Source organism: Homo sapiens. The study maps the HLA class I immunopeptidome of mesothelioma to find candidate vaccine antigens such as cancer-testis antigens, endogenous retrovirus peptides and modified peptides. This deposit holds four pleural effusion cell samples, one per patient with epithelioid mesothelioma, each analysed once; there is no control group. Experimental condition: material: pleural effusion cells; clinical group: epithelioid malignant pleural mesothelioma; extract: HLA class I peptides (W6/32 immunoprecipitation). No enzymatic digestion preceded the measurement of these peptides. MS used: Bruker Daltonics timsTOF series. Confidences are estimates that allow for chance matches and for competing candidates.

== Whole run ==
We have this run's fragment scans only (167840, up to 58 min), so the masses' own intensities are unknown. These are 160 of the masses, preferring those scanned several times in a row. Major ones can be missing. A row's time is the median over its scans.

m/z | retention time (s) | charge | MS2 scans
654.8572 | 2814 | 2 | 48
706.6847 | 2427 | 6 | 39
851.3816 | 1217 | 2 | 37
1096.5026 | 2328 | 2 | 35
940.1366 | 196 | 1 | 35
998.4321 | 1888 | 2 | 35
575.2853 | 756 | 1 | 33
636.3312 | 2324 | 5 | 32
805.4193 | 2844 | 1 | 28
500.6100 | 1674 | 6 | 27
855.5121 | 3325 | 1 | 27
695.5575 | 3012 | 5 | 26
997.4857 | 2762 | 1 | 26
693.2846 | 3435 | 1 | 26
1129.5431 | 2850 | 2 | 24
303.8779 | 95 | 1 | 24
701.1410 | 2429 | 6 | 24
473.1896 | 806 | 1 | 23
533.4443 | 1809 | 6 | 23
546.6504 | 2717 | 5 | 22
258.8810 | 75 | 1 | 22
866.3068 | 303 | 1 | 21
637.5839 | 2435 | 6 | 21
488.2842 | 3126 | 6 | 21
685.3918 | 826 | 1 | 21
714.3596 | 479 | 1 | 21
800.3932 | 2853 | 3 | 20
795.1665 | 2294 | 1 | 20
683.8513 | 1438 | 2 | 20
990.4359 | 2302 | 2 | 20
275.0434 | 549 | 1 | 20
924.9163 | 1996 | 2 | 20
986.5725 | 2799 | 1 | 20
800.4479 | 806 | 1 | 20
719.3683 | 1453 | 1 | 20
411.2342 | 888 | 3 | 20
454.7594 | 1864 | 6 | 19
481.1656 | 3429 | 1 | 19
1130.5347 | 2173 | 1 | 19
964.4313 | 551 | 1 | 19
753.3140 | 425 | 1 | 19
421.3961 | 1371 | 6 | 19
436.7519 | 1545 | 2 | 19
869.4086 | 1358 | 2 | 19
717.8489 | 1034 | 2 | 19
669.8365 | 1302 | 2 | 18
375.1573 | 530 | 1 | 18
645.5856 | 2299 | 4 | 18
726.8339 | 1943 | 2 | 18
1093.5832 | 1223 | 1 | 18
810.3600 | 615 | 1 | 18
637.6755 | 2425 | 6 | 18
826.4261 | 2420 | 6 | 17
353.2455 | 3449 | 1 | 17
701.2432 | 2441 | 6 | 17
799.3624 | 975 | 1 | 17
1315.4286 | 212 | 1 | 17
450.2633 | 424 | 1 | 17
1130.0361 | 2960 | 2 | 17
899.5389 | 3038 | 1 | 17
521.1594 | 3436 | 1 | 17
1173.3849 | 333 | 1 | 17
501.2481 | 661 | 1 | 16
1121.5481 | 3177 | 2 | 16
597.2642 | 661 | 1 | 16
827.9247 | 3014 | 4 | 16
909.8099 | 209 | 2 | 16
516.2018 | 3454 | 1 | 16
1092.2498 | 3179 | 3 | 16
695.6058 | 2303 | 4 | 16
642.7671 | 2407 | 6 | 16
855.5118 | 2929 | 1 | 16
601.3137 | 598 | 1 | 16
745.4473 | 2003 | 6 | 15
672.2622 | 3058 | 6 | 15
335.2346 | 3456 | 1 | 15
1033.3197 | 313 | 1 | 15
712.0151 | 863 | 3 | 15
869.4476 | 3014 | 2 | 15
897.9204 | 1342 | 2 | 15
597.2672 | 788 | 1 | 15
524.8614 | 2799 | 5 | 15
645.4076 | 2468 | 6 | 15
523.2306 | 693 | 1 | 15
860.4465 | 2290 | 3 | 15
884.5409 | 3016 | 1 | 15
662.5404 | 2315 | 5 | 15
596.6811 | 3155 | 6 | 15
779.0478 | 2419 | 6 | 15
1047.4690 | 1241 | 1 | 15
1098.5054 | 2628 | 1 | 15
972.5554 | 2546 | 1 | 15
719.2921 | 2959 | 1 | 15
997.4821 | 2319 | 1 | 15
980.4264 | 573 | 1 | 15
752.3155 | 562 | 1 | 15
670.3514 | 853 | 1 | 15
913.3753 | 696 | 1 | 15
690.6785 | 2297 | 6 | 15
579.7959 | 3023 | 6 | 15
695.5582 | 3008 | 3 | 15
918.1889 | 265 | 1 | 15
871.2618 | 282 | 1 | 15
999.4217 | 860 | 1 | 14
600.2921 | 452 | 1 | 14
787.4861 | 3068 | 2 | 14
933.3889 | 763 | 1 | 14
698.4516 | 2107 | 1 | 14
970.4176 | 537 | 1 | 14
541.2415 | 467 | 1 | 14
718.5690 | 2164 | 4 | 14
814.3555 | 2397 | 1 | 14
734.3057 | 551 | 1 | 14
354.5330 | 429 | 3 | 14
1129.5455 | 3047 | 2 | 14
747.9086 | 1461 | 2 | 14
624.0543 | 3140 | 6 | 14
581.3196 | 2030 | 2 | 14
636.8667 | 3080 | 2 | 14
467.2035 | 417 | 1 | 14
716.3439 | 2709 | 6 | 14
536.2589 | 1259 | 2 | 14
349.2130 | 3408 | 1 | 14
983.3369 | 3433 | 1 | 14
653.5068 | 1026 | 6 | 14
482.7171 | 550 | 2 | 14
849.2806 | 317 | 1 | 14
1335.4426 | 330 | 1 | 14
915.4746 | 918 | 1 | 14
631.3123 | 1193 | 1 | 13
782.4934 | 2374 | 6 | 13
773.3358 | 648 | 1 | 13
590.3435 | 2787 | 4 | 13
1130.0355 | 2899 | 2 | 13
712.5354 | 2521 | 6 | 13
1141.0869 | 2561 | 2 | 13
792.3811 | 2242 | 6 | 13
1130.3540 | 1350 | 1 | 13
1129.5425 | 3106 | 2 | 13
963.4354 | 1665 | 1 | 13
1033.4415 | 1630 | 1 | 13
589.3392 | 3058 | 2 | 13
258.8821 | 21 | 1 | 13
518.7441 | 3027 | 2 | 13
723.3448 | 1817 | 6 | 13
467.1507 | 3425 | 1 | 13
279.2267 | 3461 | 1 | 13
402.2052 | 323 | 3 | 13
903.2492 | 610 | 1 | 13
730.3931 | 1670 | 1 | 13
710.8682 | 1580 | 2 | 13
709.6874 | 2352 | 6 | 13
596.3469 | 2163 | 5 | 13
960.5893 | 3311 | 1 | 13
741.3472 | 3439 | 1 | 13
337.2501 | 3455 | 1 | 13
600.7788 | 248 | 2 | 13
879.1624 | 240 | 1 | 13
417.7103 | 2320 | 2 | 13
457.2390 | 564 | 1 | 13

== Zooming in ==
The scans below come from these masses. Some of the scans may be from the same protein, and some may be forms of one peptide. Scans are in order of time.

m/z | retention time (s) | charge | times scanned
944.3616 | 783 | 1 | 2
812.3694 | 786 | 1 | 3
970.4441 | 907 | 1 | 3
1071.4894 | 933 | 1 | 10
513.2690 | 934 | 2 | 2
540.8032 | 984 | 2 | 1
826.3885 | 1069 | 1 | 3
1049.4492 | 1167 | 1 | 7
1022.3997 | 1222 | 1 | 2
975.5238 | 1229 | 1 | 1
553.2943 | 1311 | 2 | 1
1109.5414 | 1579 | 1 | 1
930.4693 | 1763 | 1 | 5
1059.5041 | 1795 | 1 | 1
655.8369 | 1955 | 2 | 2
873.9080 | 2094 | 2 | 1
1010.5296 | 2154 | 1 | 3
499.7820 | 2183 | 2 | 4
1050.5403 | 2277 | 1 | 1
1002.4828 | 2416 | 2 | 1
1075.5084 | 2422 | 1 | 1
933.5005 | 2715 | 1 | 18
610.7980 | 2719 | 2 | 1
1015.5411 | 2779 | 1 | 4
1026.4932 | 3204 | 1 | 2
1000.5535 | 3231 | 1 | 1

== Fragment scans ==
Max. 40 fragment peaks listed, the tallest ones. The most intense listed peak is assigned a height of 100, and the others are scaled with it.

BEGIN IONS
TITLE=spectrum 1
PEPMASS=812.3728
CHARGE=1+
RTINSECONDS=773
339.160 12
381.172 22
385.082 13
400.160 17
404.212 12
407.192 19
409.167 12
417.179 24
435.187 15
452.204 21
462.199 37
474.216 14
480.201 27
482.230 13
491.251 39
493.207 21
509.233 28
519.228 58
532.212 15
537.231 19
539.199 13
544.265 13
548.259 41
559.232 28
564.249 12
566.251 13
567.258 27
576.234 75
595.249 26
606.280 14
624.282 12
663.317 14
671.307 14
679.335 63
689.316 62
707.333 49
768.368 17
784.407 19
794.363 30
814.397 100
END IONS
What each peak is: {"y5+": 404.212, "y6+ +Y": 567.258, "y7+ +G": 624.282, "b4+": 409.167, "b5+ +A": 480.201, "b6+ +G": 537.231, "b8+ +GL": 707.333, "y7-H2O+": 606.280, "b5-H2O+": 462.199, "b6-H2O+": 519.228, "b7-H2O+": 576.234, "b8-H2O+": 689.316, "a4+": 381.172, "a5+": 452.204, "a6+": 509.233, "a8+": 679.335, "precursor-H2O+": 794.363}
Rank 1: TSGYAGGLS (0.99)

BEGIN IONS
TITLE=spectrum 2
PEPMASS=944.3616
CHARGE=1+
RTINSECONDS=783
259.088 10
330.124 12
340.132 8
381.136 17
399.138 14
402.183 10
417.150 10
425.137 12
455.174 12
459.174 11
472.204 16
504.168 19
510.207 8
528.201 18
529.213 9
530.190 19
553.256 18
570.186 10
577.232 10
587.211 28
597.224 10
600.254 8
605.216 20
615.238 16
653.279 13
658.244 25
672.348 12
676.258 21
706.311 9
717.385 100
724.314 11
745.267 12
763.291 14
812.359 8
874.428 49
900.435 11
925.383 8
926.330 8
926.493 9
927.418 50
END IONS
What each peak is: {"y5+": 528.201, "y6+ +S": 615.238, "b2+ +EE": 259.088, "b3+ +A": 330.124, "b4+ +S": 417.150, "b6+ +MG": 605.216, "b7+ +A": 676.258, "b8+ +S": 763.291, "y5-H2O+": 510.207, "y6-H2O+": 597.224, "b4-H2O+": 399.138, "b5-H2O+": 530.190, "b6-H2O+": 587.211, "b7-H2O+": 658.244, "b8-H2O+": 745.267, "precursor-H2O+": 926.330, "y5+ isotope": 529.213}
Rank 1: EEASMGASY (0.99)

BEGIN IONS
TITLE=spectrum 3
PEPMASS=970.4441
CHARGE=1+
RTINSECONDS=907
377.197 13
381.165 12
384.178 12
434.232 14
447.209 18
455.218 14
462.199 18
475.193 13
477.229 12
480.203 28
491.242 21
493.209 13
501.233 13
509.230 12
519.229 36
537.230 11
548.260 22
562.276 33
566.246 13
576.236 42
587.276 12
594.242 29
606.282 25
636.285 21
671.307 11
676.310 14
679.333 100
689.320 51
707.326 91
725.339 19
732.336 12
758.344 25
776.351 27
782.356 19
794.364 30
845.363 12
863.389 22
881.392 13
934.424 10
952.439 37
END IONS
Compared with scan 1, this peptide measures about 158.07 Da heavier. Recurring here: scan 1's b5+, b6+ and b8+. Moved by the same mass: that scan's y5+ to 562.276 (y7+ here), y6+ to 725.339 (y8+ here), y7+ to 782.356 (y9+ here).
What each peak is: {"y4+": 377.197, "y6+ +GG": 491.242, "y7+ +A": 562.276, "y8+ +Y": 725.339, "y9+ +G": 782.356, "b5+": 480.203, "b6+ +G": 537.230, "b7+ +G": 594.242, "b8+ +L": 707.326, "b9+ +S": 794.364, "b10+ +S": 881.392, "b5-H2O+": 462.199, "b7-H2O+": 576.236, "b8-H2O+": 689.320, "b9-H2O+": 776.351, "b10-H2O+": 863.389, "a6+": 509.230, "a7+": 566.246, "a8+": 679.333, "precursor-H2O+": 952.439}
Rank 1: TSGYAGGLSSA (0.99)

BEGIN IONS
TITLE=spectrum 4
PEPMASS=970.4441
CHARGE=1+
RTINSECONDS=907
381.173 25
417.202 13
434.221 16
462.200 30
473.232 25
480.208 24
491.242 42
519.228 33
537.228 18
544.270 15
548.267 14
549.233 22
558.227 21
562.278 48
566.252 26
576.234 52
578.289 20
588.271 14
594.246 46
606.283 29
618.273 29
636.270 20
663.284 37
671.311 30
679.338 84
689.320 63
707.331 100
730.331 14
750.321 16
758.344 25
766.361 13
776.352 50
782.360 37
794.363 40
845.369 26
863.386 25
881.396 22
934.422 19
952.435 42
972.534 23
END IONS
The same precursor as scan 3 and at about the same time. Recurring here: scan 3's b6+, b7+, b8+, b9+, b10+, y6+, y7+ and y9+.
What each peak is: {"y5+": 434.221, "y6+ +G": 491.242, "y7+ +A": 562.278, "y9+ +GY": 782.360, "b5+": 480.208, "b6+ +G": 537.228, "b7+ +G": 594.246, "b8+ +L": 707.331, "b9+ +S": 794.363, "b10+ +S": 881.396, "y6-H2O+": 473.232, "y7-H2O+": 544.270, "b5-H2O+": 462.200, "b7-H2O+": 576.234, "b8-H2O+": 689.320, "b9-H2O+": 776.352, "b10-H2O+": 863.386, "a7+": 566.252, "a8+": 679.338, "a9+": 766.361, "precursor-H2O+": 952.435}
Rank 1: TSGYAGGLSSA (0.99)

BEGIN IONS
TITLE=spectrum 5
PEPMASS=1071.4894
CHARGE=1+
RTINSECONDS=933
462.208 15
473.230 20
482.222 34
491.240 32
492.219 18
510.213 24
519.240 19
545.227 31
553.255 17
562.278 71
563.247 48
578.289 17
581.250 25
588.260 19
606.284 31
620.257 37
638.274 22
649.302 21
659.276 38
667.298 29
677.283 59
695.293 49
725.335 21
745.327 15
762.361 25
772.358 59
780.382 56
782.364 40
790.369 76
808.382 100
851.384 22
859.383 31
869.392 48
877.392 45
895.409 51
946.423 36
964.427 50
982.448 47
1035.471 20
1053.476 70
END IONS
Compared with scan 3, this peptide measures about 101.05 Da heavier. Shared peaks include that scan's y6+, y7+, y8+ and y9+. Shifted by that mass: scan 3's b5+ to 581.250 (b6+ here), b6+ to 638.274 (b7+ here), b7+ to 695.293 (b8+ here), b8+ to 808.382 (b9+ here), b9+ to 895.409 (b10+ here).
What each peak is: {"y6+": 491.240, "y7+ +A": 562.278, "y8+ +Y": 725.335, "y9+ +G": 782.364, "y10+ +S": 869.392, "b5+": 510.213, "b6+ +A": 581.250, "b7+ +G": 638.274, "b8+ +G": 695.293, "b9+ +L": 808.382, "b10+ +S": 895.409, "b11+ +S": 982.448, "y6-H2O+": 473.230, "y10-H2O+": 851.384, "b6-H2O+": 563.247, "b7-H2O+": 620.257, "b8-H2O+": 677.283, "b9-H2O+": 790.369, "b10-H2O+": 877.392, "b11-H2O+": 964.427, "a5+": 482.222, "a6+": 553.255, "a8+": 667.298, "a9+": 780.382, "precursor-H2O+": 1053.476}
Rank 1: TTSGYAGGLSSA (0.99)

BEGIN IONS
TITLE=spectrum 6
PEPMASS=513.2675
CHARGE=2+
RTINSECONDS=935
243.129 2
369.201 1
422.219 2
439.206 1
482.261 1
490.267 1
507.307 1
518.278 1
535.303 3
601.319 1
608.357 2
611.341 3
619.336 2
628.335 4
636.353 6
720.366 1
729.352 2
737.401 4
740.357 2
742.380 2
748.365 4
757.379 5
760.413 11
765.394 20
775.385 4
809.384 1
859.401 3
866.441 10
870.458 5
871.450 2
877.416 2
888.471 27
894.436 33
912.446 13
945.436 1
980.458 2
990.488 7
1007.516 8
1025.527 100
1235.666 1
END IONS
What each peak is: {"y6+": 760.413, "y7+ +Q": 888.471, "b3+ +HQR": 422.219, "b4+ +I": 535.303, "b5+ +T": 636.353, "b6+ +E": 765.394, "b7+ +E": 894.436, "y2-H2O+": 243.129, "y7-H2O+": 870.458, "y7-NH3+": 871.450, "b4-NH3+": 518.278, "b6-NH3+": 748.365, "b7-NH3+": 877.416, "b7-NH3++": 439.206, "a4+": 507.307, "a5+": 608.357, "a6+": 737.401, "a7+": 866.441, "precursor+": 1025.527}
Rank 1: HQRITEEL (0.99)

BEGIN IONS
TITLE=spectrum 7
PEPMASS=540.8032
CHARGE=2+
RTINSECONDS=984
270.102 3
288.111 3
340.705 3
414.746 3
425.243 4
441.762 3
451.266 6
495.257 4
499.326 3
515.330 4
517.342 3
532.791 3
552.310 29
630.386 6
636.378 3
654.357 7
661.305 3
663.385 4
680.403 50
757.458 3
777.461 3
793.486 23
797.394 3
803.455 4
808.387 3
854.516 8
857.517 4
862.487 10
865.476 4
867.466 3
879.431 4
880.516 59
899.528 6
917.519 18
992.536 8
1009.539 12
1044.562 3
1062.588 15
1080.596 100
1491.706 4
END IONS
What each peak is: {"y3+ +LRY": 451.266, "y4+ +T": 552.310, "y5+ +K": 680.403, "y5++": 340.705, "y6+ +L": 793.486, "y7+ +S": 880.516, "b8+": 899.528, "y8-NH3+": 992.536, "precursor+": 1080.596, "int(KTLR)": 499.326}
Rank 1: AESLKTLRY (0.99)

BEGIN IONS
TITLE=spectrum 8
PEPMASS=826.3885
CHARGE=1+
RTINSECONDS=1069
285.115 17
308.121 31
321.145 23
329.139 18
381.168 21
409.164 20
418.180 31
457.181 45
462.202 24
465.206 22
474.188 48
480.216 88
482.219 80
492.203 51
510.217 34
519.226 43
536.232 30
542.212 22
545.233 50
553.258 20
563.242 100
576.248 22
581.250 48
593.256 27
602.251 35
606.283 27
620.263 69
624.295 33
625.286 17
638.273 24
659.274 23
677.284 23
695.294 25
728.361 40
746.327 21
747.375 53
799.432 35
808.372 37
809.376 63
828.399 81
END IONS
Compared with scan 5, the neutral mass is about 245.10 Da lighter. The peaks in common include scan 5's b5+, b6+, b7+ and b8+. Moved by the same mass: that scan's y10+ to 624.295 (y7+ here).
What each peak is: {"y7+": 624.295, "b5+": 510.217, "b6+ +A": 581.250, "b7+ +G": 638.273, "b8+ +G": 695.294, "y7-H2O+": 606.283, "b4-H2O+": 329.139, "b5-H2O+": 492.203, "b6-H2O+": 563.242, "b7-H2O+": 620.263, "b8-H2O+": 677.284, "a5+": 482.219, "a6+": 553.258, "precursor-H2O+": 808.372, "int(SGY)": 308.121, "int(TSGY)": 409.164}
Rank 1: TTSGYAGGL (0.95)

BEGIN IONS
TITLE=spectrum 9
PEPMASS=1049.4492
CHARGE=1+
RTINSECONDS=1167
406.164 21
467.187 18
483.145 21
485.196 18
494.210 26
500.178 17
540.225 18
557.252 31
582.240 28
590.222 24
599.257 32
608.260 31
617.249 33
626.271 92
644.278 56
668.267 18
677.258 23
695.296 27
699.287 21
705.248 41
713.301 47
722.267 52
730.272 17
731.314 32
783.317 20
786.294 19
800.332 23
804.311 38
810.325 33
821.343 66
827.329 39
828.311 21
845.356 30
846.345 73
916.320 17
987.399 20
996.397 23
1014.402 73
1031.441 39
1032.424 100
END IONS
What each peak is: {"y3+ +SNW": 406.164, "y6+ +DNS": 722.267, "y7+ +V": 821.343, "b5+": 557.252, "b6+ +S": 644.278, "b7+ +S": 731.314, "b8+ +N": 845.356, "y6-NH3+": 705.248, "y7-NH3+": 804.311, "b5-NH3+": 540.225, "b6-H2O+": 626.271, "b7-H2O+": 713.301, "precursor-H2O+": 1031.441, "precursor-NH3+": 1032.424}
Rank 1: EVVDNSSNW (0.99)

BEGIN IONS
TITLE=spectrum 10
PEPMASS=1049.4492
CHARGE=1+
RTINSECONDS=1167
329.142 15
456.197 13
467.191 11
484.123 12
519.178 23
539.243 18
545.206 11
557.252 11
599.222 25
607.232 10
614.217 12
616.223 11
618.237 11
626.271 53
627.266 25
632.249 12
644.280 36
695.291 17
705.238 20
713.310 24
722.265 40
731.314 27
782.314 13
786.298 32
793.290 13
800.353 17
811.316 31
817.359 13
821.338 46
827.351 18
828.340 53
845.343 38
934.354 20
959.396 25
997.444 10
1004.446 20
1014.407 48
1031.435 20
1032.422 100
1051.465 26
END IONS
Same precursor as scan 9 and at about the same time. The peaks in common include scan 9's b5+, b6+, b7+, b8+, y6+ and y7+.
What each peak is: {"y5+": 607.232, "y6+ +D": 722.265, "y7+ +V": 821.338, "b5+": 557.252, "b6+ +S": 644.280, "b7+ +S": 731.314, "b8+ +N": 845.343, "y6-NH3+": 705.238, "b5-H2O+": 539.243, "b6-H2O+": 626.271, "b6-NH3+": 627.266, "b7-H2O+": 713.310, "b8-H2O+": 827.351, "b8-NH3+": 828.340, "a8+": 817.359, "precursor-H2O+": 1031.435, "precursor-NH3+": 1032.422, "int(VDN)": 329.142}
Rank 1: EVVDNSSNW (0.99)

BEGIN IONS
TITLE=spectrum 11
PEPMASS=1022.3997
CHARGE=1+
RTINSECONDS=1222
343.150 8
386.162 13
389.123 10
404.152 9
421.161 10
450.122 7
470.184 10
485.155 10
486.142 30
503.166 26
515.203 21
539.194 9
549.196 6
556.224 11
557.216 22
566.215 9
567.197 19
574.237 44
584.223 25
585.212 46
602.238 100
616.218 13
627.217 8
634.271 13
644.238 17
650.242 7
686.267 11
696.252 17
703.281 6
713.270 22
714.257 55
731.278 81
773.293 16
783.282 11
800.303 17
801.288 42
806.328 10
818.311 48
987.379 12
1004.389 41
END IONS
What each peak is: {"y3+ +ESW": 421.161, "y5+ +NV": 634.271, "y7+ +GD": 806.328, "b4+": 389.123, "b5+ +N": 503.166, "b6+ +V": 602.238, "b7+ +E": 731.278, "b8+ +S": 818.311, "b5-H2O+": 485.155, "b5-NH3+": 486.142, "b6-H2O+": 584.223, "b6-NH3+": 585.212, "b7-H2O+": 713.270, "b7-NH3+": 714.257, "b8-H2O+": 800.303, "b8-NH3+": 801.288, "a6+": 574.237, "a7+": 703.281, "precursor-H2O+": 1004.389, "int(GDNV)": 386.162}
Rank 1: SEGDNVESW (0.99)

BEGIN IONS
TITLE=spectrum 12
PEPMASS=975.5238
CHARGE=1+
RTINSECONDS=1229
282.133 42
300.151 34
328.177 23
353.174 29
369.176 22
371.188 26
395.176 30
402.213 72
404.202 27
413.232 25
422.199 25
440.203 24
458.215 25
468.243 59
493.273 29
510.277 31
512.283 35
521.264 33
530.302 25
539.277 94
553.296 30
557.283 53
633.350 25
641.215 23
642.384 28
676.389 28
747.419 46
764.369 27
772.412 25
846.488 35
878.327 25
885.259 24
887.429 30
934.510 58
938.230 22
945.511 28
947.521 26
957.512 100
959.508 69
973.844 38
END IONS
What each peak is: {"y6+": 676.389, "y7+ +A": 747.419, "y8+ +V": 846.488, "b3+ +EVA": 300.151, "b4+ +A": 371.188, "b5+ +S": 458.215, "b6+ +V": 557.283, "b4-H2O+": 353.174, "b5-H2O+": 440.203, "b6-H2O+": 539.277, "precursor-H2O+": 957.512}
Rank 1: EVAASVIMR (0.99)

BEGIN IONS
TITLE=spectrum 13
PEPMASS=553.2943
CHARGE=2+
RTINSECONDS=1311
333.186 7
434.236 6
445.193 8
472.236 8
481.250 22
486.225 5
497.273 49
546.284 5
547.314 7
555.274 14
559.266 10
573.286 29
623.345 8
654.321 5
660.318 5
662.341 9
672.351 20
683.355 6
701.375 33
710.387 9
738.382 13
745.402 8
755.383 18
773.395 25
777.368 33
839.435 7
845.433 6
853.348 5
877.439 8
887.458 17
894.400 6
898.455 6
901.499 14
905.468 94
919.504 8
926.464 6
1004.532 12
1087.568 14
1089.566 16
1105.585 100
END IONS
What each peak is: {"y2+ +KW": 333.186, "y3+ +T": 434.236, "y4+ +L": 547.314, "y5+ +D": 662.341, "y6+ +D": 777.368, "y7+ +K": 905.468, "y8+ +V": 1004.532, "b5+": 559.266, "b6+ +L": 672.351, "b7+ +T": 773.395, "b8+ +K": 901.499, "y7-H2O+": 887.458, "b7-H2O+": 755.383, "a7+": 745.402, "precursor+": 1105.585, "int(DDLT)": 445.193, "int(KDDL)": 472.236}
Rank 1: TVKDDLTKW (0.99)

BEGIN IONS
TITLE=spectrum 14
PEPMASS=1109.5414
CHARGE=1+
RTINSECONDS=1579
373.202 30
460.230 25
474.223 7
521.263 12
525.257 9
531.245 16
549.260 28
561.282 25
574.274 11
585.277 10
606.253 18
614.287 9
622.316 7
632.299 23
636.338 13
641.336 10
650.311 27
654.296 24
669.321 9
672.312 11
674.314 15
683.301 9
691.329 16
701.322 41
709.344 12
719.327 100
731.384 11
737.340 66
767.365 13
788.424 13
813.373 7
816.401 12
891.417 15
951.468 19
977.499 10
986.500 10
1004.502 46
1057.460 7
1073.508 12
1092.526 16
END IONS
What each peak is: {"y4+": 373.202, "y5+ +S": 460.230, "y6+ +T": 561.282, "y8+ +GL": 731.384, "y9+ +G": 788.424, "y10+ +Y": 951.468, "b6+": 549.260, "b7+ +T": 650.311, "b8+ +S": 737.340, "b10+ +PG": 891.417, "b11+ +L": 1004.502, "b6-H2O+": 531.245, "b7-H2O+": 632.299, "b8-H2O+": 719.327, "b9-H2O+": 816.401, "b11-H2O+": 986.500, "a6+": 521.263, "a7+": 622.316, "a8+": 709.344, "precursor-NH3+": 1092.526}
Rank 1: SAYGGLTSPGLS (0.99)

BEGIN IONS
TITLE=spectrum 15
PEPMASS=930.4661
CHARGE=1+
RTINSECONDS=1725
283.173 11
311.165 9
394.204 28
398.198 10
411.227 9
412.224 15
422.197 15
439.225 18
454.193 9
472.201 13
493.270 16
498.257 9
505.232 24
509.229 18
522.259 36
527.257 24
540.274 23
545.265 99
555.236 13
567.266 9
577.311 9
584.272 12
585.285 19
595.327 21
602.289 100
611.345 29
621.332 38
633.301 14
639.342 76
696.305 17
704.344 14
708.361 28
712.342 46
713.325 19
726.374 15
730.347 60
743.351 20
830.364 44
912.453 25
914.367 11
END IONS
What each peak is: {"y5+": 545.265, "y6+ +G": 602.289, "y7+ +Q": 730.347, "b6+": 540.274, "b7+ +V": 639.342, "b8+ +S": 726.374, "y5-H2O+": 527.257, "y7-H2O+": 712.342, "y7-NH3+": 713.325, "b6-H2O+": 522.259, "b7-H2O+": 621.332, "b8-H2O+": 708.361, "a7+": 611.345, "precursor-H2O+": 912.453, "int(GPGV)": 311.165}
Rank 1: TVQGPGVSW (0.99)

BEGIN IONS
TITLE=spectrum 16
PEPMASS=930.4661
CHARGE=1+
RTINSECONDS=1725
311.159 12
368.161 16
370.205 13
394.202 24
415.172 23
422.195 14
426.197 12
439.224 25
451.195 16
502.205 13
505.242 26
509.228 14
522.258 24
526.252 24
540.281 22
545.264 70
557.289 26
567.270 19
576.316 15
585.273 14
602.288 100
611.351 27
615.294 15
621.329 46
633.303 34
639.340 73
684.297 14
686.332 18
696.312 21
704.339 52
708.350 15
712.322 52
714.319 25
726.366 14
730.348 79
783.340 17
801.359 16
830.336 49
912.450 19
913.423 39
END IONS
Same precursor as scan 15 and at about the same time. Recurring here: scan 15's b6+, b7+, b8+, y5+, y6+ and y7+.
What each peak is: {"y5+": 545.264, "y6+ +G": 602.288, "y7+ +Q": 730.348, "b6+": 540.281, "b7+ +V": 639.340, "b8+ +S": 726.366, "y7-H2O+": 712.322, "b6-H2O+": 522.258, "b7-H2O+": 621.329, "b8-H2O+": 708.350, "a7+": 611.351, "precursor-H2O+": 912.450, "precursor-NH3+": 913.423}
Rank 1: TVQGPGVSW (0.99)

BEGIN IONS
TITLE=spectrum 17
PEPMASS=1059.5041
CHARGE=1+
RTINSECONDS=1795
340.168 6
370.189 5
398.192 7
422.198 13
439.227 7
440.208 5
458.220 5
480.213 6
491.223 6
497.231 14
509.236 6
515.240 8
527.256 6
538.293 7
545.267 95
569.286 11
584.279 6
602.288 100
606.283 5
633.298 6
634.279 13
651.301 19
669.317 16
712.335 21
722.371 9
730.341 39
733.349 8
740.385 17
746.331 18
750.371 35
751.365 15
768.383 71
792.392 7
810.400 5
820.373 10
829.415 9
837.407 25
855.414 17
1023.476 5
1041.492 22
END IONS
Compared with scan 15, this peptide measures about 129.04 Da heavier. The peaks in common include scan 15's y5+, y6+ and y7+. Shifted by that mass: scan 15's b6+ to 669.317 (b7+ here), b7+ to 768.383 (b8+ here), b8+ to 855.414 (b9+ here).
What each peak is: {"y5+": 545.267, "y6+ +G": 602.288, "y7+ +Q": 730.341, "y8+ +V": 829.415, "b4+": 458.220, "b5+ +G": 515.240, "b7+ +PG": 669.317, "b8+ +V": 768.383, "b9+ +S": 855.414, "y5-H2O+": 527.256, "y6-H2O+": 584.279, "y7-H2O+": 712.335, "b5-H2O+": 497.231, "b7-H2O+": 651.301, "b8-H2O+": 750.371, "b9-H2O+": 837.407, "a8+": 740.385, "precursor-H2O+": 1041.492, "b8-H2O+ isotope": 751.365}
Rank 1: ETVQGPGVSW (0.99)

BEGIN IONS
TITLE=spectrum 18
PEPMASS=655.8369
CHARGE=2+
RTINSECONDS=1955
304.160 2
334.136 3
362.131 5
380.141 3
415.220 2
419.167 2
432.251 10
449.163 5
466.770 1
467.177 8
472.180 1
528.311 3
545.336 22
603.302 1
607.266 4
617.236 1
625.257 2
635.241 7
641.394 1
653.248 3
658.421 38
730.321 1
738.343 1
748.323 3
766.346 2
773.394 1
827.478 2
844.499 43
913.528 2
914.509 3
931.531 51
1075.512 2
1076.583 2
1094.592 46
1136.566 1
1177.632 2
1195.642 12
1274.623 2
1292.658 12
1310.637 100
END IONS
What each peak is: {"y2+ +ER": 304.160, "y3+ +K": 432.251, "y4+ +L": 545.336, "y5+ +L": 658.421, "y6+ +W": 844.499, "y7+ +S": 931.531, "y8+ +Y": 1094.592, "y9+ +T": 1195.642, "b3+ +DTY": 380.141, "b4+ +S": 467.177, "b5+ +W": 653.248, "b6+ +L": 766.346, "b9+ +LKE": 1136.566, "y3-NH3+": 415.220, "y4-NH3+": 528.311, "y5-NH3+": 641.394, "y6-NH3+": 827.478, "y7-H2O+": 913.528, "y7-NH3+": 914.509, "y8-H2O+": 1076.583, "y9-H2O+": 1177.632, "b3-H2O+": 362.131, "b4-H2O+": 449.163, "b5-H2O+": 635.241, "b6-H2O+": 748.323, "a5+": 625.257, "a6+": 738.343}
Rank 1: DTYSWLLKER (0.99)

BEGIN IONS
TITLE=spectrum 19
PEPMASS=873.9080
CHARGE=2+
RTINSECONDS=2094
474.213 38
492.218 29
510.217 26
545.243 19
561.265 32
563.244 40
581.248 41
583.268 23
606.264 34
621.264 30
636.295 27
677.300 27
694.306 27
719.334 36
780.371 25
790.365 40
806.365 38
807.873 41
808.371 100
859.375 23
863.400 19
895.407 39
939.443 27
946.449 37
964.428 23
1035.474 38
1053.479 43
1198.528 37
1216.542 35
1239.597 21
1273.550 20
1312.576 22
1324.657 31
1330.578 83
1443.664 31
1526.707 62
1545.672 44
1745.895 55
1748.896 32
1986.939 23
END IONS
Compared with scan 5, the neutral mass is about 675.32 Da heavier. The peaks in common include scan 5's b5+, b6+, b9+ and b10+.
What each peak is: {"y10+": 939.443, "b5+": 510.217, "b6+ +A": 581.248, "b9+ +GGL": 808.371, "b10+ +S": 895.407, "b12+ +SA": 1053.479, "b13+ +Y": 1216.542, "b14+ +G": 1273.550, "b15+ +G": 1330.578, "b16+ +L": 1443.664, "b6-H2O+": 563.244, "b9-H2O+": 790.365, "b11-H2O+": 964.428, "b12-H2O+": 1035.474, "b13-H2O+": 1198.528, "b15-H2O+": 1312.576, "b17-H2O+": 1526.707, "a9+": 780.371}
Rank 1: TTSGYAGGLSSAYGGLTSP (0.99)

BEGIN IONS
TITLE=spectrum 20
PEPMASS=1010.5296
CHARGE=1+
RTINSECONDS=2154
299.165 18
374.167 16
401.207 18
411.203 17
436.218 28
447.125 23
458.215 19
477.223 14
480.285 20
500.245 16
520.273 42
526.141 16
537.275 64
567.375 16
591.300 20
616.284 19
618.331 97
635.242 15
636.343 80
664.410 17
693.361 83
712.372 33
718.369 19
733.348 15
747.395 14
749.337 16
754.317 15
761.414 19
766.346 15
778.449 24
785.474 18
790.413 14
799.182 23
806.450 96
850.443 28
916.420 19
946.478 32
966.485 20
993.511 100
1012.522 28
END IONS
What each peak is: {"y6+": 712.372, "b3+ +NIA": 299.165, "b5+ +HT": 537.275, "b6+ +V": 636.343, "b7+ +G": 693.361, "b8+ +L": 806.450, "b6-H2O+": 618.331, "a8+": 778.449, "precursor-NH3+": 993.511}
Rank 1: NIAHTVGLW (0.99)

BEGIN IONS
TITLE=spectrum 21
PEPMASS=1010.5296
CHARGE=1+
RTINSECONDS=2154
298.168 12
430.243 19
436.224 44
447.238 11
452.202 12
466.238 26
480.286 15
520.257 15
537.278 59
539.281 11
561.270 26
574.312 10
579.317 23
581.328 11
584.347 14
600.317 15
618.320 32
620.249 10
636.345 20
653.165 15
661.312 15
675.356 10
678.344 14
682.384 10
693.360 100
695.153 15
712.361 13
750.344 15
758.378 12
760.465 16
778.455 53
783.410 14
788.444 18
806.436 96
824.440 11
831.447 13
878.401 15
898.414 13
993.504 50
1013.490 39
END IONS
The same precursor as scan 20 and at about the same time. The peaks in common include that scan's b5+, b6+, b7+, b8+ and y6+.
What each peak is: {"y6+": 712.361, "y7+ +A": 783.410, "b4+": 436.224, "b5+ +T": 537.278, "b6+ +V": 636.345, "b7+ +G": 693.360, "b8+ +L": 806.436, "b5-NH3+": 520.257, "b6-H2O+": 618.320, "b7-H2O+": 675.356, "b8-H2O+": 788.444, "a8+": 778.455, "precursor-NH3+": 993.504}
Rank 1: NIAHTVGLW (0.99)

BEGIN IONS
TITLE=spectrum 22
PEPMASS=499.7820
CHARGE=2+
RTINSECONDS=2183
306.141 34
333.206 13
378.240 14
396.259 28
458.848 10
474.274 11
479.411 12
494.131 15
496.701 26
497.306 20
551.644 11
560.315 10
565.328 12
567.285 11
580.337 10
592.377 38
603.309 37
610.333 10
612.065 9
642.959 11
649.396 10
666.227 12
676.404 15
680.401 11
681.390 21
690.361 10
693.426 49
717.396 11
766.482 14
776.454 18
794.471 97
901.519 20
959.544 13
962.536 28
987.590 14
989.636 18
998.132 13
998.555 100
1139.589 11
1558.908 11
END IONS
What each peak is: {"y2+ +TW": 306.141, "y5+ +PVT": 603.309, "y8+ +GKL": 901.519, "b4+": 396.259, "b6+ +PV": 592.377, "b7+ +T": 693.426, "b8+ +T": 794.471, "b4-H2O+": 378.240, "b7-NH3+": 676.404, "b8-H2O+": 776.454, "a8+": 766.482, "precursor+": 998.555}
Rank 1: PGKLPVTTW (0.99)

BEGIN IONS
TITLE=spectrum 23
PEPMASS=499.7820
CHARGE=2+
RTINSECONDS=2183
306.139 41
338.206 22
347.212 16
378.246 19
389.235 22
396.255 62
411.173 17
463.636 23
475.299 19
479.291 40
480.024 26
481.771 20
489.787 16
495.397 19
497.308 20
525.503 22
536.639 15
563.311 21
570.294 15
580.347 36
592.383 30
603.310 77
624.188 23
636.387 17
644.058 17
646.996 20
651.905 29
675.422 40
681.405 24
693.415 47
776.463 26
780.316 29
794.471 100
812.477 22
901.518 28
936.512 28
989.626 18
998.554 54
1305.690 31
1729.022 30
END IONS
The same precursor as scan 22 and at about the same time. The peaks in common include that scan's b4+, b6+, b7+, b8+, y2+, y5+ and y8+.
What each peak is: {"y2+ +TW": 306.139, "y5+ +PVT": 603.310, "y8+ +GKL": 901.518, "b4+": 396.255, "b6+ +PV": 592.383, "b7+ +T": 693.415, "b7++": 347.212, "b8+ +T": 794.471, "b4-H2O+": 378.246, "b5-H2O+": 475.299, "b7-H2O+": 675.422, "b7-H2O++": 338.206, "b8-H2O+": 776.463, "b8-NH3++": 389.235, "precursor+": 998.554}
Rank 1: PGKLPVTTW (0.99)

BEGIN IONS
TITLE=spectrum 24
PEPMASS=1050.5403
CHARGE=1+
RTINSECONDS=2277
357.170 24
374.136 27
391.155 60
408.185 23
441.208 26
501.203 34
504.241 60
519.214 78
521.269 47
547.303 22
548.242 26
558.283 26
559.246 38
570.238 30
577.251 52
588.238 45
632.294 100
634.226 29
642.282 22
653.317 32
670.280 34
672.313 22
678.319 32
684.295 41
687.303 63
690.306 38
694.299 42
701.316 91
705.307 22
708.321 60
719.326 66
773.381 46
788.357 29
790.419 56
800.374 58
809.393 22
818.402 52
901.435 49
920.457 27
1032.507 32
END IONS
What each peak is: {"y5+": 547.303, "y7+ +DF": 809.393, "b3+ +IQD": 357.170, "b4+ +F": 504.241, "b5+ +Q": 632.294, "b6+ +S": 719.326, "b7+ +V": 818.402, "b6-H2O+": 701.316, "b7-H2O+": 800.374, "b8-H2O+": 901.435, "precursor-H2O+": 1032.507, "int(QDF)": 391.155, "int(QDFQ)": 519.214}
Rank 1: IQDFQSVTL (0.80); alternatively LQDFSQVTL (0.15)
Another sequence also explains some of the peaks.

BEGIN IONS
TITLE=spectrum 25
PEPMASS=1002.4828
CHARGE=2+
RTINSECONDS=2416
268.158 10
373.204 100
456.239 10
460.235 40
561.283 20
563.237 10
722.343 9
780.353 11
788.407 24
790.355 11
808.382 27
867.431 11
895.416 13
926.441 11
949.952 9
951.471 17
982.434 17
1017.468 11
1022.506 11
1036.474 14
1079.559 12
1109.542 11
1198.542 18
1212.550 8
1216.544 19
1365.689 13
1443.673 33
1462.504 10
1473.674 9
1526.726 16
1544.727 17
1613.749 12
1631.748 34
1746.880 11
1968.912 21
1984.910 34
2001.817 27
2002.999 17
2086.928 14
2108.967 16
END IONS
Compared with scan 19, this peptide measures about 257.15 Da heavier. The peaks in common include scan 19's b9+, b10+, b13+ and b16+.
What each peak is: {"y4+": 373.204, "y5+ +S": 460.235, "y6+ +T": 561.283, "y9+ +GGL": 788.407, "y10+ +Y": 951.471, "y11+ +A": 1022.506, "y12+ +S": 1109.542, "b9+": 808.382, "b10+ +S": 895.416, "b11+ +S": 982.434, "b13+ +AY": 1216.544, "b16+ +GGL": 1443.673, "b17+ +T": 1544.727, "b18+ +S": 1631.748, "b6-H2O+": 563.237, "b9-H2O+": 790.355, "b13-H2O+": 1198.542, "b17-H2O+": 1526.726, "b18-H2O+": 1613.749}
Rank 1: TTSGYAGGLSSAYGGLTSPGLS (0.90)

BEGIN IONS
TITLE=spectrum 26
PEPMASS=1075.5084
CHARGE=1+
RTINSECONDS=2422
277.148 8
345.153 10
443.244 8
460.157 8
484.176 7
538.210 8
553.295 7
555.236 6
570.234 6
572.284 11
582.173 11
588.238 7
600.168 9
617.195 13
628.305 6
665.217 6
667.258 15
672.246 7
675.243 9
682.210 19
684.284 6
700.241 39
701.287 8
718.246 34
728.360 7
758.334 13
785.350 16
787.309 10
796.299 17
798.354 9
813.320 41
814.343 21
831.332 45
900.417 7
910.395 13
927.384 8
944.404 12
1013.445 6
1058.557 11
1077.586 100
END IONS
What each peak is: {"b5+": 617.195, "b6+ +T": 718.246, "b7+ +L": 831.332, "b8+ +L": 944.404, "b4-H2O+": 484.176, "b5-NH3+": 600.168, "b6-H2O+": 700.241, "b7-H2O+": 813.320, "b8-NH3+": 927.384, "a3+": 345.153, "int(DTLL)": 443.244}
Rank 1: EENEDTLLL (0.99)

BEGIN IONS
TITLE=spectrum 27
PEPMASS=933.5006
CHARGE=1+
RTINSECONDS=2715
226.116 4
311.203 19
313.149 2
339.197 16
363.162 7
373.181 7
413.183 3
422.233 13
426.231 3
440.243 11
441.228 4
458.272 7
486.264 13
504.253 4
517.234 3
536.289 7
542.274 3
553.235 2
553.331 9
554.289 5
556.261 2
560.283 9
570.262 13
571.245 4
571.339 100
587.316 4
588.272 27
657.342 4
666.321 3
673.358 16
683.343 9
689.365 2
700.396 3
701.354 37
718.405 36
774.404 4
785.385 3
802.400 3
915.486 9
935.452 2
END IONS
What each peak is: {"y6+": 571.339, "y7+ +F": 718.405, "b3+ +SQF": 363.162, "b5+ +PG": 517.234, "b6+ +A": 588.272, "b7+ +I": 701.354, "b8+ +T": 802.400, "y6-H2O+": 553.331, "y7-H2O+": 700.396, "b6-H2O+": 570.262, "b6-NH3+": 571.245, "b7-H2O+": 683.343, "a6+": 560.283, "a7+": 673.358, "a8+": 774.404, "precursor-H2O+": 915.486, "int(PGA)": 226.116, "int(PGAI)": 339.197, "int(QFP)": 373.181, "int(PGAIT)": 440.243}
Rank 1: SQFPGAITL (0.99)

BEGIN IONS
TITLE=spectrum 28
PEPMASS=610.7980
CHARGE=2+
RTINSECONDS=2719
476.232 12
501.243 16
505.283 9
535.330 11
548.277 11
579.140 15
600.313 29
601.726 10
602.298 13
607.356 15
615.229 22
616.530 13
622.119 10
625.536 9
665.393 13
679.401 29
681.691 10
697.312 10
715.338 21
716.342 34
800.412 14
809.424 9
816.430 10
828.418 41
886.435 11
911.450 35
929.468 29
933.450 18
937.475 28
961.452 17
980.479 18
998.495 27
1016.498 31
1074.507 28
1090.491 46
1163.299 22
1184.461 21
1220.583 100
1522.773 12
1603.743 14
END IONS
What each peak is: {"b4+": 501.243, "b5+ +V": 600.313, "b6+ +D": 715.338, "b7+ +I": 828.418, "b8+ +T": 929.468, "b9+ +S": 1016.498, "b8-H2O+": 911.450, "b9-H2O+": 998.495, "precursor+": 1220.583}
Rank 1: YSLHVDITSW (0.99)

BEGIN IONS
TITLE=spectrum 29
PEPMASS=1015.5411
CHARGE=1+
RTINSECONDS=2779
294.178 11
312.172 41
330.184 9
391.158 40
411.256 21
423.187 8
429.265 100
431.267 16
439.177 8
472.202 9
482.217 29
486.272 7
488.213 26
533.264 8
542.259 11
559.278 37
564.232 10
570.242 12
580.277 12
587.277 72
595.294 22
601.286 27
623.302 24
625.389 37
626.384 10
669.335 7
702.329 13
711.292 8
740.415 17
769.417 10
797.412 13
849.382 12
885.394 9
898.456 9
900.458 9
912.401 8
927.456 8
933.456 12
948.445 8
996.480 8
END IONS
What each peak is: {"y4+": 429.265, "y6+ +PV": 625.389, "y7+ +D": 740.415, "b3+ +FQD": 391.158, "b4+ +P": 488.213, "b5+ +V": 587.277, "b7+ +PL": 797.412, "b8+ +T": 898.456, "y4-H2O+": 411.256, "b5-NH3+": 570.242, "a5+": 559.278, "a7+": 769.417, "int(PVP)": 294.178, "y6+ isotope": 626.384}
Rank 1: FQDPVPLTV (0.99)

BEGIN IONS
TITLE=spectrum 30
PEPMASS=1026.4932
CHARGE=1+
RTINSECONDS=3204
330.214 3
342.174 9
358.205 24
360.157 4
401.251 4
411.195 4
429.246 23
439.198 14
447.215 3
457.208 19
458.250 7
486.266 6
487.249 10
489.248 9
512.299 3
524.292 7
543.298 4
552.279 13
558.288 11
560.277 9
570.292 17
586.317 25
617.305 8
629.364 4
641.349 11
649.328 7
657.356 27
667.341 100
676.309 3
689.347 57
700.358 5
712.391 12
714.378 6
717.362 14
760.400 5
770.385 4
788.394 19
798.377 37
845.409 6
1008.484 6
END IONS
What each peak is: {"y6+": 667.341, "y7+ +M": 798.377, "b3+ +EVM": 360.157, "b4+ +P": 457.208, "b5+ +L": 570.292, "b6+ +F": 717.362, "b7+ +A": 788.394, "b8+ +G": 845.409, "b4-H2O+": 439.198, "b5-H2O+": 552.279, "b7-H2O+": 770.385, "a7+": 760.400, "precursor-H2O+": 1008.484, "int(PLF)": 358.205, "int(PLFA)": 429.246, "int(PLFAG)": 486.266, "int(MPLF)": 489.248}
Rank 1: EVMPLFAGY (0.99)

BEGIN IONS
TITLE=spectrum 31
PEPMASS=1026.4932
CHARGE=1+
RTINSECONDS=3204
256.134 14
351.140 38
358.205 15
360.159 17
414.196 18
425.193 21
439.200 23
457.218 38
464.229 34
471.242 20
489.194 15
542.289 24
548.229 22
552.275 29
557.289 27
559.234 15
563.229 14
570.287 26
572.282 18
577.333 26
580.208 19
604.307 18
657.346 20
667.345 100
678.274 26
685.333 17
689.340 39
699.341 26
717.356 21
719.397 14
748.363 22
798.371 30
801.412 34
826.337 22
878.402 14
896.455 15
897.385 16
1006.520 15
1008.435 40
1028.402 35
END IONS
The same precursor as scan 30 and at about the same time. Shared peaks include that scan's b3+, b4+, b5+, b6+, y6+ and y7+.
What each peak is: {"y6+": 667.345, "y7+ +M": 798.371, "b3+ +EVM": 360.159, "b4+ +P": 457.218, "b5+ +L": 570.287, "b6+ +F": 717.356, "b4-H2O+": 439.200, "b5-H2O+": 552.275, "b6-H2O+": 699.341, "int(PLF)": 358.205}
Rank 1: EVMPLFAGY (0.99)

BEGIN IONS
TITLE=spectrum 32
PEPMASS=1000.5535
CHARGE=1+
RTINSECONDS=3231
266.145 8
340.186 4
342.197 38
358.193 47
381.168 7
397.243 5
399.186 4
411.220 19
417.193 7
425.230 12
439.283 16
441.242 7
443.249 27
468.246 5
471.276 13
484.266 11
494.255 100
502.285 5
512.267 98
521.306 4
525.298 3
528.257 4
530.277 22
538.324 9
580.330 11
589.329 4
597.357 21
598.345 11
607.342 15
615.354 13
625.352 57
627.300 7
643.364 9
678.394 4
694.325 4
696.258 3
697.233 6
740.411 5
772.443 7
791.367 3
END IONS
What each peak is: {"y3+ +PEI": 358.193, "y4+ +L": 471.276, "y7+ +ITS": 772.443, "b3+ +DII": 342.197, "b4+ +T": 443.249, "b5+ +S": 530.277, "b6+ +L": 643.364, "b7+ +P": 740.411, "y3-H2O+": 340.186, "b4-H2O+": 425.230, "b5-H2O+": 512.267, "b6-H2O+": 625.352, "a5+": 502.285}
Rank 1: DIITSLPEI (0.98)

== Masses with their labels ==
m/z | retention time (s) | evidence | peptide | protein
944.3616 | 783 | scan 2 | EEASMGASY | FANCD2
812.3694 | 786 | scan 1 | TSGYAGGLS | KRT8 (or a close relative)
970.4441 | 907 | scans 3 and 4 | TSGYAGGLSSA | KRT8 (or a close relative)
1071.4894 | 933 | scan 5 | TTSGYAGGLSSA | KRT8 (or a close relative)
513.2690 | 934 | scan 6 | HQRITEEL | MX1
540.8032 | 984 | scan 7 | AESLKTLRY | TOP2B
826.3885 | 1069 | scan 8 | TTSGYAGGL | KRT8 (or a close relative)
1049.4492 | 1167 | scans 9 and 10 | EVVDNSSNW | TRAPPC10
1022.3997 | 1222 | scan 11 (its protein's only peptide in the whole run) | SEGDNVESW | ZCCHC7 (rests on one peptide)
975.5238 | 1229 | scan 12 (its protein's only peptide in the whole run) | EVAASVIMR | BTN3A2 (rests on one peptide)
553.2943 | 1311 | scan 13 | TVKDDLTKW | TRAPPC10
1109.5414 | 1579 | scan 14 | SAYGGLTSPGLS | KRT8 (or a close relative)
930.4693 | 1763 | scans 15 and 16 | TVQGPGVSW | IFFO2
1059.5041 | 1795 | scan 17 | ETVQGPGVSW | IFFO2
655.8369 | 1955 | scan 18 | DTYSWLLKER | MX1
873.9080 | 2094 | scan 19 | TTSGYAGGLSSAYGGLTSP | KRT8 (or a close relative)
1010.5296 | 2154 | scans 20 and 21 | NIAHTVGLW | TRAPPC10
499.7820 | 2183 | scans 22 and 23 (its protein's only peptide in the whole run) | PGKLPVTTW | KMT2D (rests on one peptide)
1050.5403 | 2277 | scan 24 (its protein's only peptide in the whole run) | IQDFQSVTL (uncertain) | DRAM1, if the peptide is right (rests on one peptide)
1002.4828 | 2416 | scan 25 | TTSGYAGGLSSAYGGLTSPGLS | KRT8 (or a close relative)
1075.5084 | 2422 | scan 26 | EENEDTLLL | IFFO2
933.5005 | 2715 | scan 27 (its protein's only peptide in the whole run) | SQFPGAITL | OVCA2 (rests on one peptide)
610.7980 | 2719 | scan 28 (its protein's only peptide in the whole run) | YSLHVDITSW | CRMP1 (rests on one peptide)
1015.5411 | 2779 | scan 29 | FQDPVPLTV | TRIM24
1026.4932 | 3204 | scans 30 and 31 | EVMPLFAGY | TRAPPC10
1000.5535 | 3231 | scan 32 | DIITSLPEI | FANCD2

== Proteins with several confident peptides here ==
- Scans 1, 3, 4, 5, 8, 14, 19 and 25: 7 peptides of Keratin, type II cytoskeletal 8 (KRT8, P05787). These scans cover residues 415-436 of its 483 residues.
- Scans 2 and 32: 2 peptides of Fanconi anemia group D2 protein (FANCD2, Q9BXW9). These scans cover residues 123-131 and 210-218 of its 1451 residues.
- Scans 6 and 18: 2 peptides of Interferon-induced GTP-binding protein Mx1 (MX1, P20591). These scans cover residues 350-357 and 624-633 of its 662 residues.
- Scans 9, 10, 13, 20, 21, 30 and 31: 4 peptides of Trafficking protein particle complex subunit 10 (TRAPPC10, P48553). These scans cover residues 103-111, 381-389, 1115-1123 and 1148-1156 of its 1259 residues.
- Scans 15, 16, 17 and 26: 3 peptides of Intermediate filament family orphan 2 (IFFO2, Q5TF58). These scans cover residues 176-185 and 384-392 of its 517 residues.